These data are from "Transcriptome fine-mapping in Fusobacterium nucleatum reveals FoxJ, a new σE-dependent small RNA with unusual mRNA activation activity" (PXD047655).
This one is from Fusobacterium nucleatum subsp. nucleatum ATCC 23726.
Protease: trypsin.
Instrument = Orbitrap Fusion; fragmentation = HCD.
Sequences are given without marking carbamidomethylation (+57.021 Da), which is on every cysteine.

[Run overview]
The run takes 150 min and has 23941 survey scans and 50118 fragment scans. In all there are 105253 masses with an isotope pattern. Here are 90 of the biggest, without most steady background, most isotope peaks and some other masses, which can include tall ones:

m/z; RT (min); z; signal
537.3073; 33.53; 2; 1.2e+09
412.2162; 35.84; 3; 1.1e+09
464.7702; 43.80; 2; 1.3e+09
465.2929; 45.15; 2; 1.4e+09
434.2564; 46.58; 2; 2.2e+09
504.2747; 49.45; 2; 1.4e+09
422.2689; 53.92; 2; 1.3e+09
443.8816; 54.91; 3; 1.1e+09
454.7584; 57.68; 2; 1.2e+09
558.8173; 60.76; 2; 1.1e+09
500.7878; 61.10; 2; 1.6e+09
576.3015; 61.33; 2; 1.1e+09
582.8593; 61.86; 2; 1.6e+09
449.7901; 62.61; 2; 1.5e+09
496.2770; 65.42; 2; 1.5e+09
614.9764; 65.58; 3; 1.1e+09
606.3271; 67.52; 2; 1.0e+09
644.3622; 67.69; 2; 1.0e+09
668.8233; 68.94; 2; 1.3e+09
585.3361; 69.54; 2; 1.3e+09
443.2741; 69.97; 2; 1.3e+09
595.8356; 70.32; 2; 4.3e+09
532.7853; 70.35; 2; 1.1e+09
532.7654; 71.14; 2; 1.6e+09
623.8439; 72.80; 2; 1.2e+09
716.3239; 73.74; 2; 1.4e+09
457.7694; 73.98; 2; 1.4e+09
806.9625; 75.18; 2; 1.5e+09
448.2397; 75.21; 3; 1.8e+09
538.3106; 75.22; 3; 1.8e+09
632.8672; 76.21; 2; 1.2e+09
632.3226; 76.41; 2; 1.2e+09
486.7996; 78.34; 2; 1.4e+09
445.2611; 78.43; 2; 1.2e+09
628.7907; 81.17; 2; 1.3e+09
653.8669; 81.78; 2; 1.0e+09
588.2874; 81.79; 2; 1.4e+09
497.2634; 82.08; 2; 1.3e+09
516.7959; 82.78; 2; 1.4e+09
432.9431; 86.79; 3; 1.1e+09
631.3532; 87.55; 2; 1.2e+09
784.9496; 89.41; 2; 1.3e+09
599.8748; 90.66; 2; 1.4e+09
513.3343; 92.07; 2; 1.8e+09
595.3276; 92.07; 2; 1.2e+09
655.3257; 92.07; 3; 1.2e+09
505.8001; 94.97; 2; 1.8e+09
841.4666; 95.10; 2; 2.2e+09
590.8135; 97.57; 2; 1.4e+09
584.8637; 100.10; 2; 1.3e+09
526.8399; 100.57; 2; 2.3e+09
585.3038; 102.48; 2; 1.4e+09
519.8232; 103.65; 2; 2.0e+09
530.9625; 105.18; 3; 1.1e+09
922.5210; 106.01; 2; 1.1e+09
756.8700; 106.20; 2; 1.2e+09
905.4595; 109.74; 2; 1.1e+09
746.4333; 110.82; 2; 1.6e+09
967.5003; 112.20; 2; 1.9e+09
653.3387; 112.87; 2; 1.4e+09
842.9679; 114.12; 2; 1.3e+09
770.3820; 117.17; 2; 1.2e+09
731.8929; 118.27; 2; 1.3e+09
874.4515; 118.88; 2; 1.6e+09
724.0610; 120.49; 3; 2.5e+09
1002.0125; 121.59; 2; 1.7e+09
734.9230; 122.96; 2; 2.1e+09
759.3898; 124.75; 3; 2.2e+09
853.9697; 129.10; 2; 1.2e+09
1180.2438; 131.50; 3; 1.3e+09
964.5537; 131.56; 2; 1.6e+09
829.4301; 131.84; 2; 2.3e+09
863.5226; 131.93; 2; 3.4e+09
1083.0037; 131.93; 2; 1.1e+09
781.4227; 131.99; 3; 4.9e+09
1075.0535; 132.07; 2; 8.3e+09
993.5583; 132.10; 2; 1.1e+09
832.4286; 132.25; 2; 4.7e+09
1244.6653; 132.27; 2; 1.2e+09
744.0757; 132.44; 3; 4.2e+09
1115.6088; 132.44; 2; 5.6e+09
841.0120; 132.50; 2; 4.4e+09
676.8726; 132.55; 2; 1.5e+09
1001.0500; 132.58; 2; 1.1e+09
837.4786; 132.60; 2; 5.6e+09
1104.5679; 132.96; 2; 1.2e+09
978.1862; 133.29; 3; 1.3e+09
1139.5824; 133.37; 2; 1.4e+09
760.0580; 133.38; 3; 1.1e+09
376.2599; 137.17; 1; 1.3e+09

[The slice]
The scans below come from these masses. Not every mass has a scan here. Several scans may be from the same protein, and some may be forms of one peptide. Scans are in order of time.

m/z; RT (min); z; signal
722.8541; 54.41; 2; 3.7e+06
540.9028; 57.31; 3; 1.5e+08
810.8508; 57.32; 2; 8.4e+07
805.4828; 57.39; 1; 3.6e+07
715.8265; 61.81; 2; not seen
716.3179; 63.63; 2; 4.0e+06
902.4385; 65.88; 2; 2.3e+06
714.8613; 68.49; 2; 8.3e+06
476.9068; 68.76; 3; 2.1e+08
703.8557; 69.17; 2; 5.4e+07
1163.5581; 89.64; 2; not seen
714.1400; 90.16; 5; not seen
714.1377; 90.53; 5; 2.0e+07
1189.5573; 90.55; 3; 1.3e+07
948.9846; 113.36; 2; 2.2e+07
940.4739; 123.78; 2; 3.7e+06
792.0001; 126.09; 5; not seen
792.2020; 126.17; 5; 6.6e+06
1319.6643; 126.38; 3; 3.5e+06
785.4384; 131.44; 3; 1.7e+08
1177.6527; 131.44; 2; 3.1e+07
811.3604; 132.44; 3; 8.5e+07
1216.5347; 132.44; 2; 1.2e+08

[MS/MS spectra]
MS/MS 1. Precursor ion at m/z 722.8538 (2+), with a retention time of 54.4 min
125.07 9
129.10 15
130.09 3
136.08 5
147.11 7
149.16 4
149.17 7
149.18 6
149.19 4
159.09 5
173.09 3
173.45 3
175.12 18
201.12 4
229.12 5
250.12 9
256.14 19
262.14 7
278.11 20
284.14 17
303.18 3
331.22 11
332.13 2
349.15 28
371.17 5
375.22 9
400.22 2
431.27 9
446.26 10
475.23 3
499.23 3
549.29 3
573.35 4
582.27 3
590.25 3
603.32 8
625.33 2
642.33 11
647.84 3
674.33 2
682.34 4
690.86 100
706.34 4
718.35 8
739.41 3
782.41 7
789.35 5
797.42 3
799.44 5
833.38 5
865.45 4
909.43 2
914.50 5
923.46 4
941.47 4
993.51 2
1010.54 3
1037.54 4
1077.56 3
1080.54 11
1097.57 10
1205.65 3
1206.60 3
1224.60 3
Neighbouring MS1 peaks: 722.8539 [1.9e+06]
Call: PWSGAM(+15.99)PEIERR
Est. probability: 99%
Ions assigned:
125.07 9 ?
129.10 15 ?
130.09 3 ?
136.08 5 ?
147.11 7 ?
149.16 4 ?
149.17 7 ?
149.18 6 ?
149.19 4 ?
159.09 5 W immonium
173.09 3 ?
173.45 3 ?
175.12 18 y1+
201.12 4 ?
229.12 5 ?
250.12 9 ?
256.14 19 a2+
262.14 7 ?
278.11 20 ?
284.14 17 b2+
303.18 3 ?
331.22 11 y2+
332.13 2 ?
349.15 28 ?
371.17 5 b3+
375.22 9 ?
400.22 2 y6++
431.27 9 ?
446.26 10 ?
475.23 3 ?
499.23 3 b5+
549.29 3 ?
573.35 4 y4+
582.27 3 b6-CH4SO+
590.25 3 ?
603.32 8 ?
625.33 2 ?
642.33 11 y11-CH4SO++
647.84 3 ?
674.33 2 y11++
682.34 4 ?
690.86 100 prec-CH4SO++
706.34 4 ?
718.35 8 ?
739.41 3 ?
782.41 7 y6-NH3+
789.35 5 ?
797.42 3 ?
799.44 5 y6+
833.38 5 ?
865.45 4 ?
909.43 2 ?
914.50 5 ?
923.46 4 ?
941.47 4 ?
993.51 2 ?
1010.54 3 y9-CH4SO+
1037.54 4 ?
1077.56 3 ?
1080.54 11 ?
1097.57 10 y10-CH4SO+
1205.65 3 ?
1206.60 3 ?
1224.60 3 ?

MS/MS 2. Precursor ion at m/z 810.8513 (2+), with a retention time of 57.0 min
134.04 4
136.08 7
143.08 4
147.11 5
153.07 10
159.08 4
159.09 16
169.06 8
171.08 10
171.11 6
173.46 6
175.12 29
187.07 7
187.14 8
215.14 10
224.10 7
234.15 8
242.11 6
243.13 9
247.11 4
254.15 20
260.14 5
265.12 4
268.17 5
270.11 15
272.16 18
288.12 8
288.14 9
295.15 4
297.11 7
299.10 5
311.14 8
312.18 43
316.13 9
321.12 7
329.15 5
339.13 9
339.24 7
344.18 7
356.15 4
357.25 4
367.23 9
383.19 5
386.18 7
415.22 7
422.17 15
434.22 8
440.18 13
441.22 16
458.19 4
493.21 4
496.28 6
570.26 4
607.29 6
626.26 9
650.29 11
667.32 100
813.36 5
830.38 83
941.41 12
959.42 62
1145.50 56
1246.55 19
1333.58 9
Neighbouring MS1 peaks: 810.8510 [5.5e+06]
Call: EGTSTWEYPEEHR
Est. probability: 99%
Ions assigned:
134.04 4 ?
136.08 7 Y immonium
143.08 4 ?
147.11 5 ?
153.07 10 ?
159.08 4 a2+
159.09 16 W immonium
169.06 8 b2-H2O+
171.08 10 ?
171.11 6 ?
173.46 6 ?
175.12 29 y1+
187.07 7 b2+
187.14 8 ?
215.14 10 ?
224.10 7 ?
234.15 8 ?
242.11 6 ?
243.13 9 ?
247.11 4 ?
254.15 20 ?
260.14 5 int. TW-CO
265.12 4 ?
268.17 5 ?
270.11 15 b3-H2O+
272.16 18 ?
288.12 8 b3+
288.14 9 int. TW
295.15 4 y2-NH3+
297.11 7 ?
299.10 5 ?
311.14 8 ?
312.18 43 y2+
316.13 9 int. WE
321.12 7 ?
329.15 5 ?
339.13 9 ?
339.24 7 ?
344.18 7 ?
356.15 4 int. PEE
357.25 4 ?
367.23 9 ?
383.19 5 ?
386.18 7 ?
415.22 7 ?
422.17 15 ?
434.22 8 ?
440.18 13 ?
441.22 16 y3+
458.19 4 b5-H2O+
493.21 4 int. PEEH
496.28 6 ?
570.26 4 y4+
607.29 6 ?
626.26 9 ?
650.29 11 y5-NH3+
667.32 100 y5+
813.36 5 y6-NH3+
830.38 83 y6+
941.41 12 y7-H2O+
959.42 62 y7+
1145.50 56 y8+
1246.55 19 y9+
1333.58 9 y10+

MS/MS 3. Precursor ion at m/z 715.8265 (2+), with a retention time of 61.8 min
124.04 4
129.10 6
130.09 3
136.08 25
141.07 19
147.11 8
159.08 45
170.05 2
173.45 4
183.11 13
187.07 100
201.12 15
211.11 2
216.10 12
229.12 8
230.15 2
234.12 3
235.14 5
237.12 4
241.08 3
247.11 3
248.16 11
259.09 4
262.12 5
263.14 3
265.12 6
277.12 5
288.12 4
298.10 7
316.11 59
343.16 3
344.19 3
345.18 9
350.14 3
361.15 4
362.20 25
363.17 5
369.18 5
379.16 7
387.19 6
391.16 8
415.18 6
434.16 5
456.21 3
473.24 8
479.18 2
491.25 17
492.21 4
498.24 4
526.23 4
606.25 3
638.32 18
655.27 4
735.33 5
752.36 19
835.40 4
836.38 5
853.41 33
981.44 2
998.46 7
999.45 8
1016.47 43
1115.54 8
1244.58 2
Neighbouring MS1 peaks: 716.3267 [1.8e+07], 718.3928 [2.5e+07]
Call: GEEVYTNFENTK
Est. probability: 99%
Ions assigned:
124.04 4 ?
129.10 6 y1-H2O+
130.09 3 y1-NH3+
136.08 25 Y immonium
141.07 19 ?
147.11 8 y1+
159.08 45 a2+
170.05 2 ?
173.45 4 ?
183.11 13 ?
187.07 100 b2+
201.12 15 int. EV-CO
211.11 2 int. EV-H2O
216.10 12 int. TN
229.12 8 int. EV
230.15 2 y2-H2O+
234.12 3 int. NF-CO
235.14 5 int. VY-CO
237.12 4 int. YT-CO
241.08 3 int. EE-H2O
247.11 3 int. YT-H2O
248.16 11 y2+
259.09 4 int. EE
262.12 5 int. NF
263.14 3 int. VY
265.12 6 int. YT
277.12 5 int. FE
288.12 4 a3+
298.10 7 b3-H2O+
316.11 59 b3+
343.16 3 ?
344.19 3 y3-H2O+
345.18 9 y3-NH3+
350.14 3 ?
361.15 4 int. YTN-H2O
362.20 25 y3+
363.17 5 int. TNF
369.18 5 ?
379.16 7 int. YTN
387.19 6 a4+
391.16 8 int. NFE
415.18 6 b4+
434.16 5 ?
456.21 3 ?
473.24 8 y4-H2O+
479.18 2 ?
491.25 17 y4+
492.21 4 int. TNFE
498.24 4 ?
526.23 4 int. YTNF
606.25 3 ?
638.32 18 y5+
655.27 4 ?
735.33 5 y6-NH3+
752.36 19 y6+
835.40 4 y7-H2O+
836.38 5 y7-NH3+
853.41 33 y7+
981.44 2 ?
998.46 7 y8-H2O+
999.45 8 y8-NH3+
1016.47 43 y8+
1115.54 8 y9+
1244.58 2 y10+

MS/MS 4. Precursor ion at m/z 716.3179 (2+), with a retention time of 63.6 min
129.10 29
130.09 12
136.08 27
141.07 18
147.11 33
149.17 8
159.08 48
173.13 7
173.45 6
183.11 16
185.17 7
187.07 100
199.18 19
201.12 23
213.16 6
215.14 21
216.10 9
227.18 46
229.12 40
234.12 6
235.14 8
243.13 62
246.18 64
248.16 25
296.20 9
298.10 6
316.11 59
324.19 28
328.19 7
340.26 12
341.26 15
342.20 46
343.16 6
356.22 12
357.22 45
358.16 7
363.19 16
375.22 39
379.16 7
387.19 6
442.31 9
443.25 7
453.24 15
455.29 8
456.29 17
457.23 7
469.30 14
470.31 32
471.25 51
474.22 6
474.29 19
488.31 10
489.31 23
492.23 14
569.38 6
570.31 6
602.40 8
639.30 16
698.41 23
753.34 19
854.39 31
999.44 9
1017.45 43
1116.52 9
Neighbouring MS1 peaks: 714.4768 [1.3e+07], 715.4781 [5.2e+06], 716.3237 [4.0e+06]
Relative to scan 3, this peptide measures about 0.98 Da heavier. Shared peaks include that scan's b2+, b3+, y1+ and y2+. Moved by the same mass: scan 3's y3+ to 363.19, y4+ to 492.23, y5+ to 639.30, y6+ to 753.34, y7+ to 854.39.
Call: GEEVYTNFEN(+0.98)TK
Est. probability: 99%
Ions assigned:
129.10 29 y1-H2O+
130.09 12 y1-NH3+
136.08 27 Y immonium
141.07 18 ?
147.11 33 y1+
149.17 8 ?
159.08 48 a2+
173.13 7 ?
173.45 6 ?
183.11 16 ?
185.17 7 ?
187.07 100 b2+
199.18 19 ?
201.12 23 ?
213.16 6 ?
215.14 21 ?
216.10 9 ?
227.18 46 ?
229.12 40 ?
234.12 6 ?
235.14 8 ?
243.13 62 ?
246.18 64 ?
248.16 25 y2+
296.20 9 ?
298.10 6 b3-H2O+
316.11 59 b3+
324.19 28 ?
328.19 7 ?
340.26 12 ?
341.26 15 ?
342.20 46 ?
343.16 6 ?
356.22 12 ?
357.22 45 ?
358.16 7 int. EEV
363.19 16 y3+
375.22 39 ?
379.16 7 int. YTN
387.19 6 ?
442.31 9 ?
443.25 7 ?
453.24 15 ?
455.29 8 ?
456.29 17 ?
457.23 7 ?
469.30 14 ?
470.31 32 ?
471.25 51 ?
474.22 6 y4-H2O+
474.29 19 ?
488.31 10 ?
489.31 23 ?
492.23 14 y4+
569.38 6 ?
570.31 6 ?
602.40 8 ?
639.30 16 y5+
698.41 23 ?
753.34 19 y6+
854.39 31 y7+
999.44 9 y8-H2O+
1017.45 43 y8+
1116.52 9 y9+

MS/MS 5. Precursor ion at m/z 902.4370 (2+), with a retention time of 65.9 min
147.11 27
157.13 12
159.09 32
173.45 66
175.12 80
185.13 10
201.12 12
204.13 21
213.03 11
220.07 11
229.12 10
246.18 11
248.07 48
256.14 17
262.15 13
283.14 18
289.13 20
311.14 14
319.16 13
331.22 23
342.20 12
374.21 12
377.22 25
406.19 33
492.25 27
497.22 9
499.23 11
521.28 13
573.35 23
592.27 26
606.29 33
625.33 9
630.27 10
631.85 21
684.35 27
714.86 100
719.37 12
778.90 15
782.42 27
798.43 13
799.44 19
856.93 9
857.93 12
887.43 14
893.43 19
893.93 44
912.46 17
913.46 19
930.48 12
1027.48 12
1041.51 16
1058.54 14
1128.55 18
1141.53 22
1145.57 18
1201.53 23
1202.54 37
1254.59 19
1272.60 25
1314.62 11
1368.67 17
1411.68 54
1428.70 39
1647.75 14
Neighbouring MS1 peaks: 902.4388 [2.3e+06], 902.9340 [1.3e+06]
Against scan 1, this peptide measures about 359.17 Da heavier. The peaks in common include scan 1's y1+, y2+, y4+ and y6+.
Call: SCKPWSGAMPEIERR
Est. probability: 99%
Ions assigned:
147.11 27 ?
157.13 12 ?
159.09 32 W immonium
173.45 66 ?
175.12 80 y1+
185.13 10 ?
201.12 12 ?
204.13 21 ?
213.03 11 ?
220.07 11 a2+
229.12 10 ?
246.18 11 ?
248.07 48 b2+
256.14 17 ?
262.15 13 ?
283.14 18 ?
289.13 20 int. CK
311.14 14 ?
319.16 13 ?
331.22 23 y2+
342.20 12 ?
374.21 12 ?
377.22 25 ?
406.19 33 ?
492.25 27 ?
497.22 9 ?
499.23 11 int. PWSGA
521.28 13 ?
573.35 23 y4+
592.27 26 ?
606.29 33 ?
625.33 9 int. PEIER
630.27 10 int. PWSGAM
631.85 21 ?
684.35 27 ?
714.86 100 y12++
719.37 12 ?
778.90 15 y13++
782.42 27 y6-NH3+
798.43 13 ?
799.44 19 y6+
856.93 9 ?
857.93 12 ?
887.43 14 ?
893.43 19 prec-H2O++
893.93 44 prec-NH3++
912.46 17 ?
913.46 19 y7-NH3+
930.48 12 y7+
1027.48 12 ?
1041.51 16 y9-NH3+
1058.54 14 y9+
1128.55 18 y10-NH3+
1141.53 22 ?
1145.57 18 y10+
1201.53 23 ?
1202.54 37 ?
1254.59 19 ?
1272.60 25 ?
1314.62 11 y11-NH3+
1368.67 17 ?
1411.68 54 y12-NH3+
1428.70 39 y12+
1647.75 14 ?

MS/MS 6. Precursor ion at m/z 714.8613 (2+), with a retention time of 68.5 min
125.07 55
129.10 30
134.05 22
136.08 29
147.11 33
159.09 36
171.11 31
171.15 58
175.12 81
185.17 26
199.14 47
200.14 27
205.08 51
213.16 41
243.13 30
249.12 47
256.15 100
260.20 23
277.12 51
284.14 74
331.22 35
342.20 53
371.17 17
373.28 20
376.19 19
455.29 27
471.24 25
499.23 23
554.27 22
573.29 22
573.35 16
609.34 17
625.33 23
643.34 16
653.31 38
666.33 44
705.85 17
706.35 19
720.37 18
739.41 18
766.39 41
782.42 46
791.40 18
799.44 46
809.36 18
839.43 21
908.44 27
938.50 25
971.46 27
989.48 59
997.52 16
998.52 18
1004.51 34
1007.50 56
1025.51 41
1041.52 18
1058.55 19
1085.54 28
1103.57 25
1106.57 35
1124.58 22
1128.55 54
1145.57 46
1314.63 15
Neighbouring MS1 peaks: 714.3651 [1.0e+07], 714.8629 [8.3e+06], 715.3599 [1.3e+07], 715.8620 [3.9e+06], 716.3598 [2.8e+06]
Compared with scan 1, this peptide measures about 15.98 Da lighter. The peaks in common include scan 1's b2+, b3+, b5+, y1+, y2+, y4+ and y6+. Moved by the same mass, divided by the ion's charge: that scan's y11++ to 666.33.
Call: PWSGAMPEIERR
Est. probability: 99%
Ions assigned:
125.07 55 ?
129.10 30 ?
134.05 22 ?
136.08 29 ?
147.11 33 ?
159.09 36 W immonium
171.11 31 ?
171.15 58 ?
175.12 81 y1+
185.17 26 ?
199.14 47 ?
200.14 27 ?
205.08 51 ?
213.16 41 ?
243.13 30 ?
249.12 47 ?
256.15 100 a2+
260.20 23 ?
277.12 51 ?
284.14 74 b2+
331.22 35 y2+
342.20 53 ?
371.17 17 b3+
373.28 20 ?
376.19 19 ?
455.29 27 ?
471.24 25 a5+
499.23 23 b5+
554.27 22 ?
573.29 22 y10++
573.35 16 y4+
609.34 17 ?
625.33 23 ?
643.34 16 ?
653.31 38 ?
666.33 44 y11++
705.85 17 prec-H2O++
706.35 19 prec-NH3++
720.37 18 ?
739.41 18 ?
766.39 41 ?
782.42 46 y6-NH3+
791.40 18 ?
799.44 46 y6+
809.36 18 ?
839.43 21 ?
908.44 27 ?
938.50 25 ?
971.46 27 ?
989.48 59 ?
997.52 16 ?
998.52 18 ?
1004.51 34 ?
1007.50 56 ?
1025.51 41 ?
1041.52 18 y9-NH3+
1058.55 19 y9+
1085.54 28 ?
1103.57 25 ?
1106.57 35 ?
1124.58 22 ?
1128.55 54 y10-NH3+
1145.57 46 y10+
1314.63 15 y11-NH3+

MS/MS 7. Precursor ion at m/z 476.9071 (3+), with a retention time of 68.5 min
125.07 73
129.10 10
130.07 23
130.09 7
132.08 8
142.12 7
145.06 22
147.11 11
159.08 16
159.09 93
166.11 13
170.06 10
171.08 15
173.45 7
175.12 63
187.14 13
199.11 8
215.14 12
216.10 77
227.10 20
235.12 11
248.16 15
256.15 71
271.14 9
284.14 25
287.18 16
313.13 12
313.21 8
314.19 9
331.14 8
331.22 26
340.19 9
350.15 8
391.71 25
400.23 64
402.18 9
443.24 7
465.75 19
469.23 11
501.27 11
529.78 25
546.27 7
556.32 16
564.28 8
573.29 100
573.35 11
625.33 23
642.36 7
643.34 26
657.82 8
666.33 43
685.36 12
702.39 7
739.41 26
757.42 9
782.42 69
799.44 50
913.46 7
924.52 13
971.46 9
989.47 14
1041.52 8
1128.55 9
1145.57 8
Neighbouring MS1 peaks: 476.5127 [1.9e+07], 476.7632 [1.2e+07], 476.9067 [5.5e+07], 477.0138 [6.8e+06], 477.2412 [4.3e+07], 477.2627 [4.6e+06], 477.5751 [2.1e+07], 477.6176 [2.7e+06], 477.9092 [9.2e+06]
Same neutral mass as scan 6, at another charge and at about the same time. Recurring here: that scan's b2+, y1+, y2+, y4+, y6+, y10+, y10++ and y11++.
Call: PWSGAMPEIERR
Est. probability: 99%
Ions assigned:
125.07 73 ?
129.10 10 ?
130.07 23 ?
130.09 7 ?
132.08 8 ?
142.12 7 ?
145.06 22 int. SG
147.11 11 ?
159.08 16 ?
159.09 93 W immonium
166.11 13 y2++
170.06 10 ?
171.08 15 ?
173.45 7 ?
175.12 63 y1+
187.14 13 ?
199.11 8 int. PE-CO
215.14 12 ?
216.10 77 int. SGA
227.10 20 int. PE
235.12 11 ?
248.16 15 ?
256.15 71 a2+
271.14 9 ?
284.14 25 b2+
287.18 16 y4++
313.13 12 int. WSG-H2O
313.21 8 y2-H2O+
314.19 9 y2-NH3+
331.14 8 int. WSG
331.22 26 y2+
340.19 9 int. PEI
350.15 8 ?
391.71 25 y6-NH3++
400.23 64 y6++
402.18 9 int. WSGA
443.24 7 y3-NH3+
465.75 19 y7++
469.23 11 int. PEIE
501.27 11 y8++
529.78 25 y9++
546.27 7 ?
556.32 16 y4-NH3+
564.28 8 y10-H2O++
573.29 100 y10++
573.35 11 y4+
625.33 23 int. PEIER
642.36 7 ?
643.34 26 ?
657.82 8 y11-NH3++
666.33 43 y11++
685.36 12 y5-NH3+
702.39 7 y5+
739.41 26 ?
757.42 9 ?
782.42 69 y6-NH3+
799.44 50 y6+
913.46 7 y7-NH3+
924.52 13 ?
971.46 9 ?
989.47 14 ?
1041.52 8 y9-NH3+
1128.55 9 y10-NH3+
1145.57 8 y10+

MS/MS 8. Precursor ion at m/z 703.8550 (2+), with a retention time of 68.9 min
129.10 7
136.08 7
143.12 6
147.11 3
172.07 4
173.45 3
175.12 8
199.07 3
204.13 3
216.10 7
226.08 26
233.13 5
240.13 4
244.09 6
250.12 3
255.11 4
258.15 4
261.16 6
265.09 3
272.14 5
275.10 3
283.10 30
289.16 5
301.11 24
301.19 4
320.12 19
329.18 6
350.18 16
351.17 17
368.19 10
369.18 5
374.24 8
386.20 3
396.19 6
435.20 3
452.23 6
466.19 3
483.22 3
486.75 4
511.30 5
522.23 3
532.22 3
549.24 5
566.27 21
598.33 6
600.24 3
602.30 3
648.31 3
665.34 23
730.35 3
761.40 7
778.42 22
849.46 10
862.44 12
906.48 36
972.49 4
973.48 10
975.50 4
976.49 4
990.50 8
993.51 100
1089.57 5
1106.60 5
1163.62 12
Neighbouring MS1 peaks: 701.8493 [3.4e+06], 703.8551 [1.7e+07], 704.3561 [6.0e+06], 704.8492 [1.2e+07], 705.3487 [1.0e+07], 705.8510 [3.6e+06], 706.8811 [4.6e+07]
Call: ENGISGALVNYNR
Est. probability: 99%
Ions assigned:
129.10 7 ?
136.08 7 Y immonium
143.12 6 ?
147.11 3 ?
172.07 4 int. NG
173.45 3 ?
175.12 8 y1+
199.07 3 ?
204.13 3 ?
216.10 7 a2+
226.08 26 b2-H2O+
233.13 5 ?
240.13 4 int. GIS-H2O
244.09 6 b2+
250.12 3 ?
255.11 4 ?
258.15 4 int. GIS
261.16 6 ?
265.09 3 ?
272.14 5 y2-NH3+
275.10 3 ?
283.10 30 b3-H2O+
289.16 5 y2+
301.11 24 b3+
301.19 4 ?
320.12 19 ?
329.18 6 int. ISGA
350.18 16 ?
351.17 17 ?
368.19 10 ?
369.18 5 ?
374.24 8 ?
386.20 3 ?
396.19 6 b4-H2O+
435.20 3 y3-NH3+
452.23 6 y3+
466.19 3 ?
483.22 3 b5-H2O+
486.75 4 ?
511.30 5 ?
522.23 3 ?
532.22 3 ?
549.24 5 y4-NH3+
566.27 21 y4+
598.33 6 ?
600.24 3 ?
602.30 3 ?
648.31 3 y5-NH3+
665.34 23 y5+
730.35 3 ?
761.40 7 y6-NH3+
778.42 22 y6+
849.46 10 y7+
862.44 12 ?
906.48 36 y8+
972.49 4 ?
973.48 10 ?
975.50 4 y9-H2O+
976.49 4 y9-NH3+
990.50 8 ?
993.51 100 y9+
1089.57 5 y10-NH3+
1106.60 5 y10+
1163.62 12 y11+

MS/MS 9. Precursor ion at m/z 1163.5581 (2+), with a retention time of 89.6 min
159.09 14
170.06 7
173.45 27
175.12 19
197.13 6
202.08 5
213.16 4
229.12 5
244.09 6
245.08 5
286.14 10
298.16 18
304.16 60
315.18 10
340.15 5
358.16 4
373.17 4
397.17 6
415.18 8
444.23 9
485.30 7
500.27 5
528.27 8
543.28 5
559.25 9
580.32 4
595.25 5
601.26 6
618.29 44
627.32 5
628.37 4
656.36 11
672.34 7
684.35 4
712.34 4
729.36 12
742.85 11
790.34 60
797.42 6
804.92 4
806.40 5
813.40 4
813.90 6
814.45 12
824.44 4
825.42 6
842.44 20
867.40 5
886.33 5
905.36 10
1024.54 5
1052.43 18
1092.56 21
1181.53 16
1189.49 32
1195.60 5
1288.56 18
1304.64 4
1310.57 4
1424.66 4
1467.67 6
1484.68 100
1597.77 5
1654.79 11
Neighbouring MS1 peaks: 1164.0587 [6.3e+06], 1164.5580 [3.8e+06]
Call: WKEDLGIPVVHFDGDQADER
Est. probability: 99%
Ions assigned:
159.09 14 W immonium
170.06 7 ?
173.45 27 ?
175.12 19 y1+
197.13 6 int. PV
202.08 5 ?
213.16 4 ?
229.12 5 int. DL
244.09 6 int. DQ
245.08 5 int. ED
286.14 10 int. DLG
298.16 18 b2-NH3+
304.16 60 y2+
315.18 10 b2+
340.15 5 int. EDL-H2O
358.16 4 int. EDL
373.17 4 int. KED
397.17 6 ?
415.18 8 int. EDLG
444.23 9 b3+
485.30 7 ?
500.27 5 ?
528.27 8 ?
543.28 5 ?
559.25 9 b4+
580.32 4 int. PVVHF
595.25 5 y10++
601.26 6 y5-NH3+
618.29 44 y5+
627.32 5 ?
628.37 4 ?
656.36 11 ?
672.34 7 b5+
684.35 4 ?
712.34 4 b6-NH3+
729.36 12 b6+
742.85 11 y13++
790.34 60 y7+
797.42 6 ?
804.92 4 ?
806.40 5 ?
813.40 4 ?
813.90 6 ?
814.45 12 a7+
824.44 4 b7-H2O+
825.42 6 b7-NH3+
842.44 20 b7+
867.40 5 ?
886.33 5 ?
905.36 10 y8+
1024.54 5 ?
1052.43 18 y9+
1092.56 21 ?
1181.53 16 ?
1189.49 32 y10+
1195.60 5 ?
1288.56 18 y11+
1304.64 4 ?
1310.57 4 ?
1424.66 4 ?
1467.67 6 y13-NH3+
1484.68 100 y13+
1597.77 5 y14+
1654.79 11 y15+

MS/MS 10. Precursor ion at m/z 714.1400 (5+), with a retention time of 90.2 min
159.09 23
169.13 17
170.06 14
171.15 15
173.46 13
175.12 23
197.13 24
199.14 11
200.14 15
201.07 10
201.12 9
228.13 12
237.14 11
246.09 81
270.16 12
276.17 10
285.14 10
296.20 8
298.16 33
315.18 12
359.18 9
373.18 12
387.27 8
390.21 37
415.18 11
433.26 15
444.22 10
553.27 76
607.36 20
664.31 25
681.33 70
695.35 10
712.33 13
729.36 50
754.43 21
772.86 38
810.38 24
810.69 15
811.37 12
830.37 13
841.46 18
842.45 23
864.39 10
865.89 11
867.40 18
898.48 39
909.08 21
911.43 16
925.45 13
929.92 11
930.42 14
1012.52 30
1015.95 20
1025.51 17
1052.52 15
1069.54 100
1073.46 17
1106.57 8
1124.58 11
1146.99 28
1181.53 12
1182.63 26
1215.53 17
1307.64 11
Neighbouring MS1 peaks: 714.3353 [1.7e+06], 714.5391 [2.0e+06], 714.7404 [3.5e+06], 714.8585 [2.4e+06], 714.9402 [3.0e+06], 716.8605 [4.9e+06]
Relative to scan 9, this peptide measures about 1240.56 Da heavier. Shared peaks include that scan's b2+, b3+, b6+, b7+ and y1+. Shifted by that mass, divided by the ion's charge: that scan's y10++ to 1215.53 (y20++ here).
Call: WKEDLGIPVVHFDGDQADERNFSTEQYNTR
Est. probability: 99%
Ions assigned:
159.09 23 W immonium
169.13 17 int. PV-CO
170.06 14 ?
171.15 15 int. VV-CO
173.46 13 ?
175.12 23 y1+
197.13 24 int. PV
199.14 11 int. VV
200.14 15 ?
201.07 10 ?
201.12 9 ?
228.13 12 ?
237.14 11 int. VH
246.09 81 ?
270.16 12 ?
276.17 10 y2+
285.14 10 int. HF
296.20 8 int. PVV
298.16 33 b2-NH3+
315.18 12 b2+
359.18 9 ?
373.18 12 y3-NH3+
387.27 8 ?
390.21 37 y3+
415.18 11 int. EDLG
433.26 15 int. PVVH
444.22 10 b3+
553.27 76 y4+
607.36 20 ?
664.31 25 y5-NH3+
681.33 70 y5+
695.35 10 int. PVVHFD
712.33 13 b6-NH3+
729.36 50 b6+
754.43 21 ?
772.86 38 y12++
810.38 24 y6+
810.69 15 y20+++
811.37 12 ?
830.37 13 y13++
841.46 18 ?
842.45 23 b7+
864.39 10 ?
865.89 11 y14++
867.40 18 ?
898.48 39 ?
909.08 21 y23+++
911.43 16 y7+
925.45 13 ?
929.92 11 y15++
930.42 14 y15++ M+1
1012.52 30 ?
1015.95 20 y17++
1025.51 17 ?
1052.52 15 ?
1069.54 100 ?
1073.46 17 y18++
1106.57 8 ?
1124.58 11 ?
1146.99 28 y19++
1181.53 12 ?
1182.63 26 ?
1215.53 17 y20++
1307.64 11 ?
Likely also present: MNIGNGSFGYVIR, charge 2, m/z 714.36; its peaks: b2+ 246.09, b3+ 359.18, y3+ 387.27, y5+ 607.36, y6+ 754.43, y7+ 841.46, y8+ 898.48, y9+ 1012.52, y10+ 1069.54, y11+ 1182.63

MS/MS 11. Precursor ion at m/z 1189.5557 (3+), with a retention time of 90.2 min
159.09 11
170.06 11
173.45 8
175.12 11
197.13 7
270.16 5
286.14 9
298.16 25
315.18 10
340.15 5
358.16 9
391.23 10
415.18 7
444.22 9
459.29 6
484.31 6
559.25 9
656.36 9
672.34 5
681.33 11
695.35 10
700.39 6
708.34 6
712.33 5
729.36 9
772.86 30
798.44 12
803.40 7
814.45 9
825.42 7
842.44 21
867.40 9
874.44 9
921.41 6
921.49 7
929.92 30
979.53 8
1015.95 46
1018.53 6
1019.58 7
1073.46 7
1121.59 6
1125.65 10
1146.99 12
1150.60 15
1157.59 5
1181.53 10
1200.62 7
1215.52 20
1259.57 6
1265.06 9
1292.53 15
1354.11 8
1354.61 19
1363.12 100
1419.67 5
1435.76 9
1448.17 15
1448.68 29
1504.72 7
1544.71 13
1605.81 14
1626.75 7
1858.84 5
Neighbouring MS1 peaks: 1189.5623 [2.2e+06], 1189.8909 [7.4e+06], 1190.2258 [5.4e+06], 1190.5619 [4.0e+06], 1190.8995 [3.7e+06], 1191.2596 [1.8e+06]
Same neutral mass as scan 10, at another charge and at about the same time. Shared peaks include scan 10's y1+, y5+, y12++, y15++, y17++, y18++, y19++ and y20++.
Call: WKEDLGIPVVHFDGDQADERNFSTEQYNTR
Est. probability: 99%
Ions assigned:
159.09 11 W immonium
170.06 11 ?
173.45 8 ?
175.12 11 y1+
197.13 7 int. PV
270.16 5 ?
286.14 9 int. DLG
298.16 25 b2-NH3+
315.18 10 b2+
340.15 5 int. EDL-H2O
358.16 9 int. EDL
391.23 10 ?
415.18 7 int. EDLG
444.22 9 b3+
459.29 6 ?
484.31 6 ?
559.25 9 b4+
656.36 9 ?
672.34 5 b5+
681.33 11 y5+
695.35 10 int. PVVHFD
700.39 6 ?
708.34 6 y11++
712.33 5 b6-NH3+
729.36 9 b6+
772.86 30 y12++
798.44 12 ?
803.40 7 ?
814.45 9 a7+
825.42 7 b7-NH3+
842.44 21 b7+
867.40 9 ?
874.44 9 ?
921.41 6 y15-NH3++
921.49 7 ?
929.92 30 y15++
979.53 8 ?
1015.95 46 y17++
1018.53 6 ?
1019.58 7 ?
1073.46 7 y18++
1121.59 6 ?
1125.65 10 ?
1146.99 12 y19++
1150.60 15 ?
1157.59 5 ?
1181.53 10 ?
1200.62 7 ?
1215.52 20 y20++
1259.57 6 y10+
1265.06 9 y21++
1292.53 15 ?
1354.11 8 y23-H2O++
1354.61 19 y23-NH3++
1363.12 100 y23++
1419.67 5 y24++
1435.76 9 ?
1448.17 15 y25++
1448.68 29 y25++ M+1
1504.72 7 y26++
1544.71 13 y12+
1605.81 14 ?
1626.75 7 y28++
1858.84 5 y15+

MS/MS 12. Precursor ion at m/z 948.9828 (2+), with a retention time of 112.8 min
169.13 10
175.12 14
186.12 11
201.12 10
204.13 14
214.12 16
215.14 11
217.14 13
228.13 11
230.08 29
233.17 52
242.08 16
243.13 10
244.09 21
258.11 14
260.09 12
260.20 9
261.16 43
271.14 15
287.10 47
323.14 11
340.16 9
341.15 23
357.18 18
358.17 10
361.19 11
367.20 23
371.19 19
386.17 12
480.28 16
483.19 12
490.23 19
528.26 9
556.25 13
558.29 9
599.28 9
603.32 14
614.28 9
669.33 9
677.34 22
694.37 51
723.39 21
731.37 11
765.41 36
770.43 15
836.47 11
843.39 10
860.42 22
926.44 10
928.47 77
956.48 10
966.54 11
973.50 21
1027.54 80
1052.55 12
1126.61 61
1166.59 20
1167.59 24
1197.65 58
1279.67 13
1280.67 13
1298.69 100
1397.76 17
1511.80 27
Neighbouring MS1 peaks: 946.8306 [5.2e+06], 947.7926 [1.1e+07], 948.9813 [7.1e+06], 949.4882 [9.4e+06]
Call: DNGVNVTAVVYAPAFGFR
Est. probability: 99%
Ions assigned:
169.13 10 ?
175.12 14 y1+
186.12 11 int. VN-CO
201.12 10 int. VT
204.13 14 ?
214.12 16 int. VN
215.14 11 ?
217.14 13 ?
228.13 11 ?
230.08 29 b2+
233.17 52 ?
242.08 16 ?
243.13 10 ?
244.09 21 ?
258.11 14 ?
260.09 12 ?
260.20 9 ?
261.16 43 ?
271.14 15 int. NGV
287.10 47 b3+
323.14 11 ?
340.16 9 ?
341.15 23 ?
357.18 18 ?
358.17 10 a4+
361.19 11 ?
367.20 23 ?
371.19 19 ?
386.17 12 b4+
480.28 16 ?
483.19 12 b5-NH3+
490.23 19 ?
528.26 9 ?
556.25 13 ?
558.29 9 ?
599.28 9 b6+
603.32 14 ?
614.28 9 ?
669.33 9 ?
677.34 22 y6-NH3+
694.37 51 y6+
723.39 21 ?
731.37 11 ?
765.41 36 y7+
770.43 15 ?
836.47 11 ?
843.39 10 ?
860.42 22 ?
926.44 10 ?
928.47 77 y8+
956.48 10 ?
966.54 11 ?
973.50 21 ?
1027.54 80 y9+
1052.55 12 ?
1126.61 61 y10+
1166.59 20 ?
1167.59 24 ?
1197.65 58 y11+
1279.67 13 ?
1280.67 13 y12-H2O+
1298.69 100 y12+
1397.76 17 y13+
1511.80 27 y14+

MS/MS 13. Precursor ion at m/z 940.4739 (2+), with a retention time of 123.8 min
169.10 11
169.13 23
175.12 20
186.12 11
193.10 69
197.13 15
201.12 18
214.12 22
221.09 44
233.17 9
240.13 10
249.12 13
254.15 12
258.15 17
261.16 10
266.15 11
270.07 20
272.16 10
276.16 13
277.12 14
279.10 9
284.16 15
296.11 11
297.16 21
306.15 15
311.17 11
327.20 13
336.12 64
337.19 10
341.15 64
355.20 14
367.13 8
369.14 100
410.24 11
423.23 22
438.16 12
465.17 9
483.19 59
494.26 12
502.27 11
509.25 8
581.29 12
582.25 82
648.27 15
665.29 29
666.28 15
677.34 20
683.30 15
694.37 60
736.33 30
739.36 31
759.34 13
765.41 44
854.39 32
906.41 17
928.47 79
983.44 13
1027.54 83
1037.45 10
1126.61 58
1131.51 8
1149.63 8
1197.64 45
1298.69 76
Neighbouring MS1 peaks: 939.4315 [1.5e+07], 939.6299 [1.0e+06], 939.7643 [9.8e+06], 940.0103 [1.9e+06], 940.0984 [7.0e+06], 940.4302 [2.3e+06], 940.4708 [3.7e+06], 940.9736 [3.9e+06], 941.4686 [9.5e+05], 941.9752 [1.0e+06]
Compared with scan 12, the neutral mass is about 17.02 Da lighter. Recurring here: scan 12's y1+, y6+, y7+, y8+, y9+, y10+, y11+ and y12+. Moved by the same mass: that scan's b4+ to 369.14, b6+ to 582.25.
Call: DN(-17.03)GVNVTAVVYAPAFGFR
Est. probability: 70%
Ions assigned:
169.10 11 int. AP
169.13 23 ?
175.12 20 y1+
186.12 11 int. VN-CO
193.10 69 ?
197.13 15 ?
201.12 18 int. VT
214.12 22 int. VN
221.09 44 ?
233.17 9 ?
240.13 10 int. APA
249.12 13 ?
254.15 12 int. VTA-H2O
258.15 17 ?
261.16 10 ?
266.15 11 ?
270.07 20 b3+
272.16 10 int. VTA
276.16 13 ?
277.12 14 ?
279.10 9 ?
284.16 15 ?
296.11 11 ?
297.16 21 ?
306.15 15 ?
311.17 11 ?
327.20 13 ?
336.12 64 ?
337.19 10 ?
341.15 64 a4+
355.20 14 ?
367.13 8 ?
369.14 100 b4+
410.24 11 ?
423.23 22 ?
438.16 12 ?
465.17 9 b5-H2O+
483.19 59 b5+
494.26 12 ?
502.27 11 ?
509.25 8 y4-NH3+
581.29 12 ?
582.25 82 b6+
648.27 15 ?
665.29 29 b7-H2O+
666.28 15 ?
677.34 20 y6-NH3+
683.30 15 b7+
694.37 60 y6+
736.33 30 b8-H2O+
739.36 31 ?
759.34 13 ?
765.41 44 y7+
854.39 32 ?
906.41 17 ?
928.47 79 y8+
983.44 13 ?
1027.54 83 y9+
1037.45 10 ?
1126.61 58 y10+
1131.51 8 ?
1149.63 8 ?
1197.64 45 y11+
1298.69 76 y12+

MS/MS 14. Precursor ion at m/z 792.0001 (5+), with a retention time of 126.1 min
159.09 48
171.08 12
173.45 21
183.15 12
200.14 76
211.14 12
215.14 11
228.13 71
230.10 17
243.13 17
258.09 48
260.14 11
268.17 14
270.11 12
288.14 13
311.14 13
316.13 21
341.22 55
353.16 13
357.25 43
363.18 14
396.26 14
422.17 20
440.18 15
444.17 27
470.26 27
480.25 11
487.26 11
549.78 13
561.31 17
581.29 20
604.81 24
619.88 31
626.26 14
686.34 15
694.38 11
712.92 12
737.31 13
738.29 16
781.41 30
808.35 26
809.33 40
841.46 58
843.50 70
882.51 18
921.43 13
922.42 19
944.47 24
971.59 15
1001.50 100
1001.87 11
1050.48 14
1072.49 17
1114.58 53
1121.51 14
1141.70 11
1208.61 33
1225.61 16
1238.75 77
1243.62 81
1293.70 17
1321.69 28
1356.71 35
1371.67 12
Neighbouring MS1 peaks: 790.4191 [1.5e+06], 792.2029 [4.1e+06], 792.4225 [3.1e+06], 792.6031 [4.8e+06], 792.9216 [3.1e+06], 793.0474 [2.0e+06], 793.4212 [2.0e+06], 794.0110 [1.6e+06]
Call: EGTSTWEYPEEHRILFEGIPCWPGLKPLFEPLK
Est. probability: 60%
Ions assigned:
159.09 48 W immonium
171.08 12 ?
173.45 21 ?
183.15 12 ?
200.14 76 ?
211.14 12 ?
215.14 11 ?
228.13 71 ?
230.10 17 ?
243.13 17 ?
258.09 48 ?
260.14 11 ?
268.17 14 int. GIP
270.11 12 b3-H2O+
288.14 13 ?
311.14 13 ?
316.13 21 ?
341.22 55 ?
353.16 13 ?
357.25 43 y3+
363.18 14 ?
396.26 14 int. PGLK
422.17 20 ?
440.18 15 ?
444.17 27 int. PCW
470.26 27 ?
480.25 11 ?
487.26 11 int. PLFE
549.78 13 ?
561.31 17 y14+++
581.29 20 ?
604.81 24 ?
619.88 31 y11++
626.26 14 ?
686.34 15 ?
694.38 11 ?
712.92 12 y12++
737.31 13 ?
738.29 16 ?
781.41 30 ?
808.35 26 ?
809.33 40 ?
841.46 58 y14++
843.50 70 y7+
882.51 18 ?
921.43 13 ?
922.42 19 ?
944.47 24 ?
971.59 15 y8+
1001.50 100 ?
1001.87 11 ?
1050.48 14 ?
1072.49 17 b18-H2O++
1114.58 53 ?
1121.51 14 ?
1141.70 11 y10+
1208.61 33 ?
1225.61 16 ?
1238.75 77 y11+
1243.62 81 ?
1293.70 17 ?
1321.69 28 ?
1356.71 35 ?
1371.67 12 ?
Likely also present: NLIELGYSITDAFK, charge 2, m/z 792.42; its peaks: b2+ 228.13, b3+ 341.22, b4+ 470.26, y4+ 480.25, y5+ 581.29, y6+ 694.38, y7+ 781.41, y8+ 944.47, y9+ 1001.50, y10+ 1114.58, y11+ 1243.62, y12+ 1356.71

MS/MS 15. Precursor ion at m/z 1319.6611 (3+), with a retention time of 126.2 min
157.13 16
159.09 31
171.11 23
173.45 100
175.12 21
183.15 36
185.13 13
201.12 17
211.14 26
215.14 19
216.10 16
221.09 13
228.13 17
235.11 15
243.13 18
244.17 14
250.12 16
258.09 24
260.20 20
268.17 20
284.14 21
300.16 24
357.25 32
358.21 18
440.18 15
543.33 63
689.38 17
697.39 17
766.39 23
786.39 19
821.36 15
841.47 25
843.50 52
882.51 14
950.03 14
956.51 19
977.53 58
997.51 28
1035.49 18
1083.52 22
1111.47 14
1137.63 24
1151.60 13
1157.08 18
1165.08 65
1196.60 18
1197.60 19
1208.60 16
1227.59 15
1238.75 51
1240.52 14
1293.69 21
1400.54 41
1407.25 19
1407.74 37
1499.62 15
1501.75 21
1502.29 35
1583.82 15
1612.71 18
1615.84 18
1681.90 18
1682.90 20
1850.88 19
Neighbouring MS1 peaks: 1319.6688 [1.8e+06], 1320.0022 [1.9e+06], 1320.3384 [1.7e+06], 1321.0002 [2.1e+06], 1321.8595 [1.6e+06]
Call: EGTSTWEYPEEHR(+0.98)ILFEGIPCWPGLKPLFEPLK
Est. probability: 25%
Ions assigned:
157.13 16 ?
159.09 31 W immonium
171.11 23 ?
173.45 100 ?
175.12 21 ?
183.15 36 ?
185.13 13 ?
201.12 17 ?
211.14 26 ?
215.14 19 ?
216.10 16 ?
221.09 13 ?
228.13 17 ?
235.11 15 ?
243.13 18 ?
244.17 14 ?
250.12 16 ?
258.09 24 ?
260.20 20 y2+
268.17 20 ?
284.14 21 ?
300.16 24 ?
357.25 32 y3+
358.21 18 ?
440.18 15 ?
543.33 63 ?
689.38 17 ?
697.39 17 ?
766.39 23 ?
786.39 19 ?
821.36 15 ?
841.47 25 y14++
843.50 52 y7+
882.51 14 ?
950.03 14 ?
956.51 19 ?
977.53 58 ?
997.51 28 ?
1035.49 18 ?
1083.52 22 ?
1111.47 14 ?
1137.63 24 ?
1151.60 13 ?
1157.08 18 ?
1165.08 65 ?
1196.60 18 ?
1197.60 19 ?
1208.60 16 ?
1227.59 15 ?
1238.75 51 y11+
1240.52 14 ?
1293.69 21 ?
1400.54 41 ?
1407.25 19 ?
1407.74 37 ?
1499.62 15 ?
1501.75 21 ?
1502.29 35 y25++
1583.82 15 y26++
1612.71 18 ?
1615.84 18 ?
1681.90 18 y14+
1682.90 20 y14+ M+1
1850.88 19 ?

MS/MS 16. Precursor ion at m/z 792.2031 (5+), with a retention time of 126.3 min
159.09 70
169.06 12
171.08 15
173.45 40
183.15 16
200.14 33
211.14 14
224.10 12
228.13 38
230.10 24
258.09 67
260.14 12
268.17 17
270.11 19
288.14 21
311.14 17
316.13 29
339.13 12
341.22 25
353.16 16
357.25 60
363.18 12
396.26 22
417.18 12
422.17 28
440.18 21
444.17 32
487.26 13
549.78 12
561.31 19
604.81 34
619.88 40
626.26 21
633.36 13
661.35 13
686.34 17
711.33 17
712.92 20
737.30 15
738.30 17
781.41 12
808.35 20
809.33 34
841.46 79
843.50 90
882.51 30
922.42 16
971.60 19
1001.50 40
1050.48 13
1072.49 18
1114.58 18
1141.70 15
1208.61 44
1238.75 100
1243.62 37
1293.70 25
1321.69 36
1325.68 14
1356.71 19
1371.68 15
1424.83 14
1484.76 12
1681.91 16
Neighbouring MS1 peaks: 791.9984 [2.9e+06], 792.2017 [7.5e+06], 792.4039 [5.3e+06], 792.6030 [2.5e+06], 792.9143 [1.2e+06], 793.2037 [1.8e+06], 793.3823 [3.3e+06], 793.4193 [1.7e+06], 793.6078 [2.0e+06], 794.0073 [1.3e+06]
Call: EGTSTWEYPEEHRILFEGIPCWPGLKPLFEPLK picked at isotope +1
Est. probability: 90%
Ions assigned:
159.09 70 W immonium
169.06 12 b2-H2O+
171.08 15 ?
173.45 40 ?
183.15 16 ?
200.14 33 ?
211.14 14 ?
224.10 12 ?
228.13 38 ?
230.10 24 ?
258.09 67 ?
260.14 12 ?
268.17 17 int. GIP
270.11 19 b3-H2O+
288.14 21 ?
311.14 17 ?
316.13 29 ?
339.13 12 ?
341.22 25 ?
353.16 16 ?
357.25 60 y3+
363.18 12 ?
396.26 22 int. PGLK
417.18 12 int. TWE
422.17 28 ?
440.18 21 ?
444.17 32 int. PCW
487.26 13 int. PLFE
549.78 12 ?
561.31 19 y14+++
604.81 34 ?
619.88 40 y11++
626.26 21 ?
633.36 13 y5+
661.35 13 ?
686.34 17 ?
711.33 17 int. PCWPGL
712.92 20 y12++
737.30 15 ?
738.30 17 ?
781.41 12 ?
808.35 20 ?
809.33 34 ?
841.46 79 y14++
843.50 90 y7+
882.51 30 ?
922.42 16 ?
971.60 19 y8+
1001.50 40 ?
1050.48 13 ?
1072.49 18 b18-H2O++
1114.58 18 ?
1141.70 15 y10+
1208.61 44 ?
1238.75 100 y11+
1243.62 37 ?
1293.70 25 ?
1321.69 36 ?
1325.68 14 ?
1356.71 19 ?
1371.68 15 ?
1424.83 14 y12+
1484.76 12 ?
1681.91 16 y14+

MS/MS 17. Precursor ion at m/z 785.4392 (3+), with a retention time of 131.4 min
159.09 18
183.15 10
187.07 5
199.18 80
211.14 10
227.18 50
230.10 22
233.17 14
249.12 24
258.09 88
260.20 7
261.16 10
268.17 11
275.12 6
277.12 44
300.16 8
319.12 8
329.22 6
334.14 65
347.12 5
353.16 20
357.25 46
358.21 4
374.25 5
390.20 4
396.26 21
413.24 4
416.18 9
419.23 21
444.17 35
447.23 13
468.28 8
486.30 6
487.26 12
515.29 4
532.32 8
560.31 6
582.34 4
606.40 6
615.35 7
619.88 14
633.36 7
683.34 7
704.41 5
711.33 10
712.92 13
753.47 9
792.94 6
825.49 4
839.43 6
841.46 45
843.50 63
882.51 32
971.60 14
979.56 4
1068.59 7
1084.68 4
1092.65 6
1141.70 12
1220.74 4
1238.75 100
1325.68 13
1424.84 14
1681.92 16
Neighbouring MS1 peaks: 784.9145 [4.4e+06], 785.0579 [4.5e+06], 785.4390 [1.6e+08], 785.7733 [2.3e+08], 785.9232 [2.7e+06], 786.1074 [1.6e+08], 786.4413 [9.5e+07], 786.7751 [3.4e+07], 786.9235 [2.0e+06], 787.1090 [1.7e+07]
Call: ILFEGIPCWPGLKPLFEPLK
Est. probability: 99%
Ions assigned:
159.09 18 W immonium
183.15 10 int. IP-CO
187.07 5 int. EG
199.18 80 a2+
211.14 10 int. IP
227.18 50 b2+
230.10 22 int. PC-CO
233.17 14 int. LF-CO
249.12 24 int. FE-CO
258.09 88 int. PC
260.20 7 y2+
261.16 10 int. LF
268.17 11 int. GIP
275.12 6 ?
277.12 44 int. FE
300.16 8 int. EGI
319.12 8 int. CW-CO
329.22 6 ?
334.14 65 int. FEG
347.12 5 int. CW
353.16 20 ?
357.25 46 y3+
358.21 4 int. PLF
374.25 5 b3+
390.20 4 int. LFE
396.26 21 int. PGLK
413.24 4 ?
416.18 9 ?
419.23 21 ?
444.17 35 int. PCW
447.23 13 int. LFEG
468.28 8 y4-H2O+
486.30 6 y4+
487.26 12 int. PLFE
515.29 4 ?
532.32 8 a5+
560.31 6 b5+
582.34 4 ?
606.40 6 int. PGLKPL
615.35 7 y5-H2O+
619.88 14 y11++
633.36 7 y5+
683.34 7 ?
704.41 5 y12-NH3++
711.33 10 int. PCWPGL
712.92 13 y12++
753.47 9 ?
792.94 6 y13++
825.49 4 y7-H2O+
839.43 6 ?
841.46 45 y14++
843.50 63 y7+
882.51 32 ?
971.60 14 y8+
979.56 4 ?
1068.59 7 ?
1084.68 4 y9+
1092.65 6 ?
1141.70 12 y10+
1220.74 4 y11-H2O+
1238.75 100 y11+
1325.68 13 ?
1424.84 14 y12+
1681.92 16 y14+

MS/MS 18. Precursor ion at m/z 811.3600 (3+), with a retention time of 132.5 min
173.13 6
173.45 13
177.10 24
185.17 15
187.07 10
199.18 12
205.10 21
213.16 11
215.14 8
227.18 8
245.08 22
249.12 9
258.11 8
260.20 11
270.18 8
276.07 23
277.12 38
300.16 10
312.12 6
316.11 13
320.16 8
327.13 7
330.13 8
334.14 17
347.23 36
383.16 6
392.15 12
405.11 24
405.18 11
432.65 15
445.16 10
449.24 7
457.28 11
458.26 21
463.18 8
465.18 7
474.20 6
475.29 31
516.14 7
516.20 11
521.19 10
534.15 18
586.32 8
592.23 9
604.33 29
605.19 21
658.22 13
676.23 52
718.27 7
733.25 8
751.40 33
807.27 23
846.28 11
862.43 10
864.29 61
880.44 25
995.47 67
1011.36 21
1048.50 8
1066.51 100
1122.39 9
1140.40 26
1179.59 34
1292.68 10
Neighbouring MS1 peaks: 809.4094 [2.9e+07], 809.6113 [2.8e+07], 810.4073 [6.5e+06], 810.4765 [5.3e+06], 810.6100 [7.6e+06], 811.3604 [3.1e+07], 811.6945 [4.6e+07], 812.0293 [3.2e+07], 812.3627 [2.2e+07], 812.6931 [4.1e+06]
Call: CDEEAAMGFELLADEFEQSIK
Est. probability: 99%
Ions assigned:
173.13 6 ?
173.45 13 ?
177.10 24 int. GF-CO
185.17 15 ?
187.07 10 int. AD
199.18 12 int. LL-CO
205.10 21 int. GF
213.16 11 ?
215.14 8 ?
227.18 8 int. LL
245.08 22 int. DE
249.12 9 int. FE-CO
258.11 8 int. EQ
260.20 11 y2+
270.18 8 ?
276.07 23 b2+
277.12 38 int. FE
300.16 10 int. LAD
312.12 6 int. EEA-H2O
316.11 13 int. ADE
320.16 8 ?
327.13 7 ?
330.13 8 int. EEA
334.14 17 int. GFE
347.23 36 y3+
383.16 6 ?
392.15 12 int. DEF
405.11 24 b3+
405.18 11 int. FEQ
432.65 15 ?
445.16 10 int. DEEA
449.24 7 ?
457.28 11 y4-H2O+
458.26 21 y4-NH3+
463.18 8 int. ADEF
465.18 7 int. MGFE
474.20 6 ?
475.29 31 y4+
516.14 7 b4-H2O+
516.20 11 ?
521.19 10 int. DEFE
534.15 18 b4+
586.32 8 y5-H2O+
592.23 9 ?
604.33 29 y5+
605.19 21 b5+
658.22 13 b6-H2O+
676.23 52 b6+
718.27 7 ?
733.25 8 ?
751.40 33 y6+
807.27 23 b7+
846.28 11 b8-H2O+
862.43 10 y7-H2O+
864.29 61 b8+
880.44 25 y7+
995.47 67 y8+
1011.36 21 b9+
1048.50 8 y9-H2O+
1066.51 100 y9+
1122.39 9 b10-H2O+
1140.40 26 b10+
1179.59 34 y10+
1292.68 10 y11+

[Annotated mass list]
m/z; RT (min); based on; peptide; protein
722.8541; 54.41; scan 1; PWSGAM(+15.99)PEIERR; fldB
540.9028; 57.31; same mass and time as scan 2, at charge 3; EGTSTWEYPEEHR; fldB
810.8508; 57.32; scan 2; EGTSTWEYPEEHR; fldB
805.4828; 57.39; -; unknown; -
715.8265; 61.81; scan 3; GEEVYTNFENTK; fldB
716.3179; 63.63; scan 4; GEEVYTNFEN(+0.98)TK; fldB
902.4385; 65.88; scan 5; SCKPWSGAMPEIERR; fldB
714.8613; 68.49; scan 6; PWSGAMPEIERR; fldB
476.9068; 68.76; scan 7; PWSGAMPEIERR; fldB
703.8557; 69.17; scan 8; ENGISGALVNYNR; fldB
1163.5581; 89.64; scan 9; WKEDLGIPVVHFDGDQADER; fldB
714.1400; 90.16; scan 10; WKEDLGIPVVHFDGDQADERNFSTEQYNTR; fldB
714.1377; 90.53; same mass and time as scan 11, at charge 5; WKEDLGIPVVHFDGDQADERNFSTEQYNTR; fldB
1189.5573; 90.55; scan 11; WKEDLGIPVVHFDGDQADERNFSTEQYNTR; fldB
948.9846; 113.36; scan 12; DNGVNVTAVVYAPAFGFR; fldB
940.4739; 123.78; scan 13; DN(-17.03)GVNVTAVVYAPAFGFR (uncertain); fldB, if the peptide is right
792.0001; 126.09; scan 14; EGTSTWEYPEEHRILFEGIPCWPGLKPLFEPLK (uncertain); fldB, if the peptide is right
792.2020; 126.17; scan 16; EGTSTWEYPEEHRILFEGIPCWPGLKPLFEPLK picked at isotope +1; fldB
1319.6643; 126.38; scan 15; EGTSTWEYPEEHR(+0.98)ILFEGIPCWPGLKPLFEPLK (only a guess); fldB, if the peptide is right
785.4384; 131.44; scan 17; ILFEGIPCWPGLKPLFEPLK; fldB
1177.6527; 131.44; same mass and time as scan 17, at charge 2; ILFEGIPCWPGLKPLFEPLK; fldB
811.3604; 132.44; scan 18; CDEEAAMGFELLADEFEQSIK; fldB
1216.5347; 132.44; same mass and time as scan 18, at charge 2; CDEEAAMGFELLADEFEQSIK; fldB

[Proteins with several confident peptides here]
- Scans 1, 2, 3, 4, 5, 6, 7, 8, 9, 10, 11, 12, 16, 17 and 18: 11 peptides of R-phenyllactate dehydratase, medium subunit (fldB, D5RC20). These scans cover residues 240-311, 344-401 and 420-431 of its 442 residues. Scans 13, 14 and 15 may belong here too.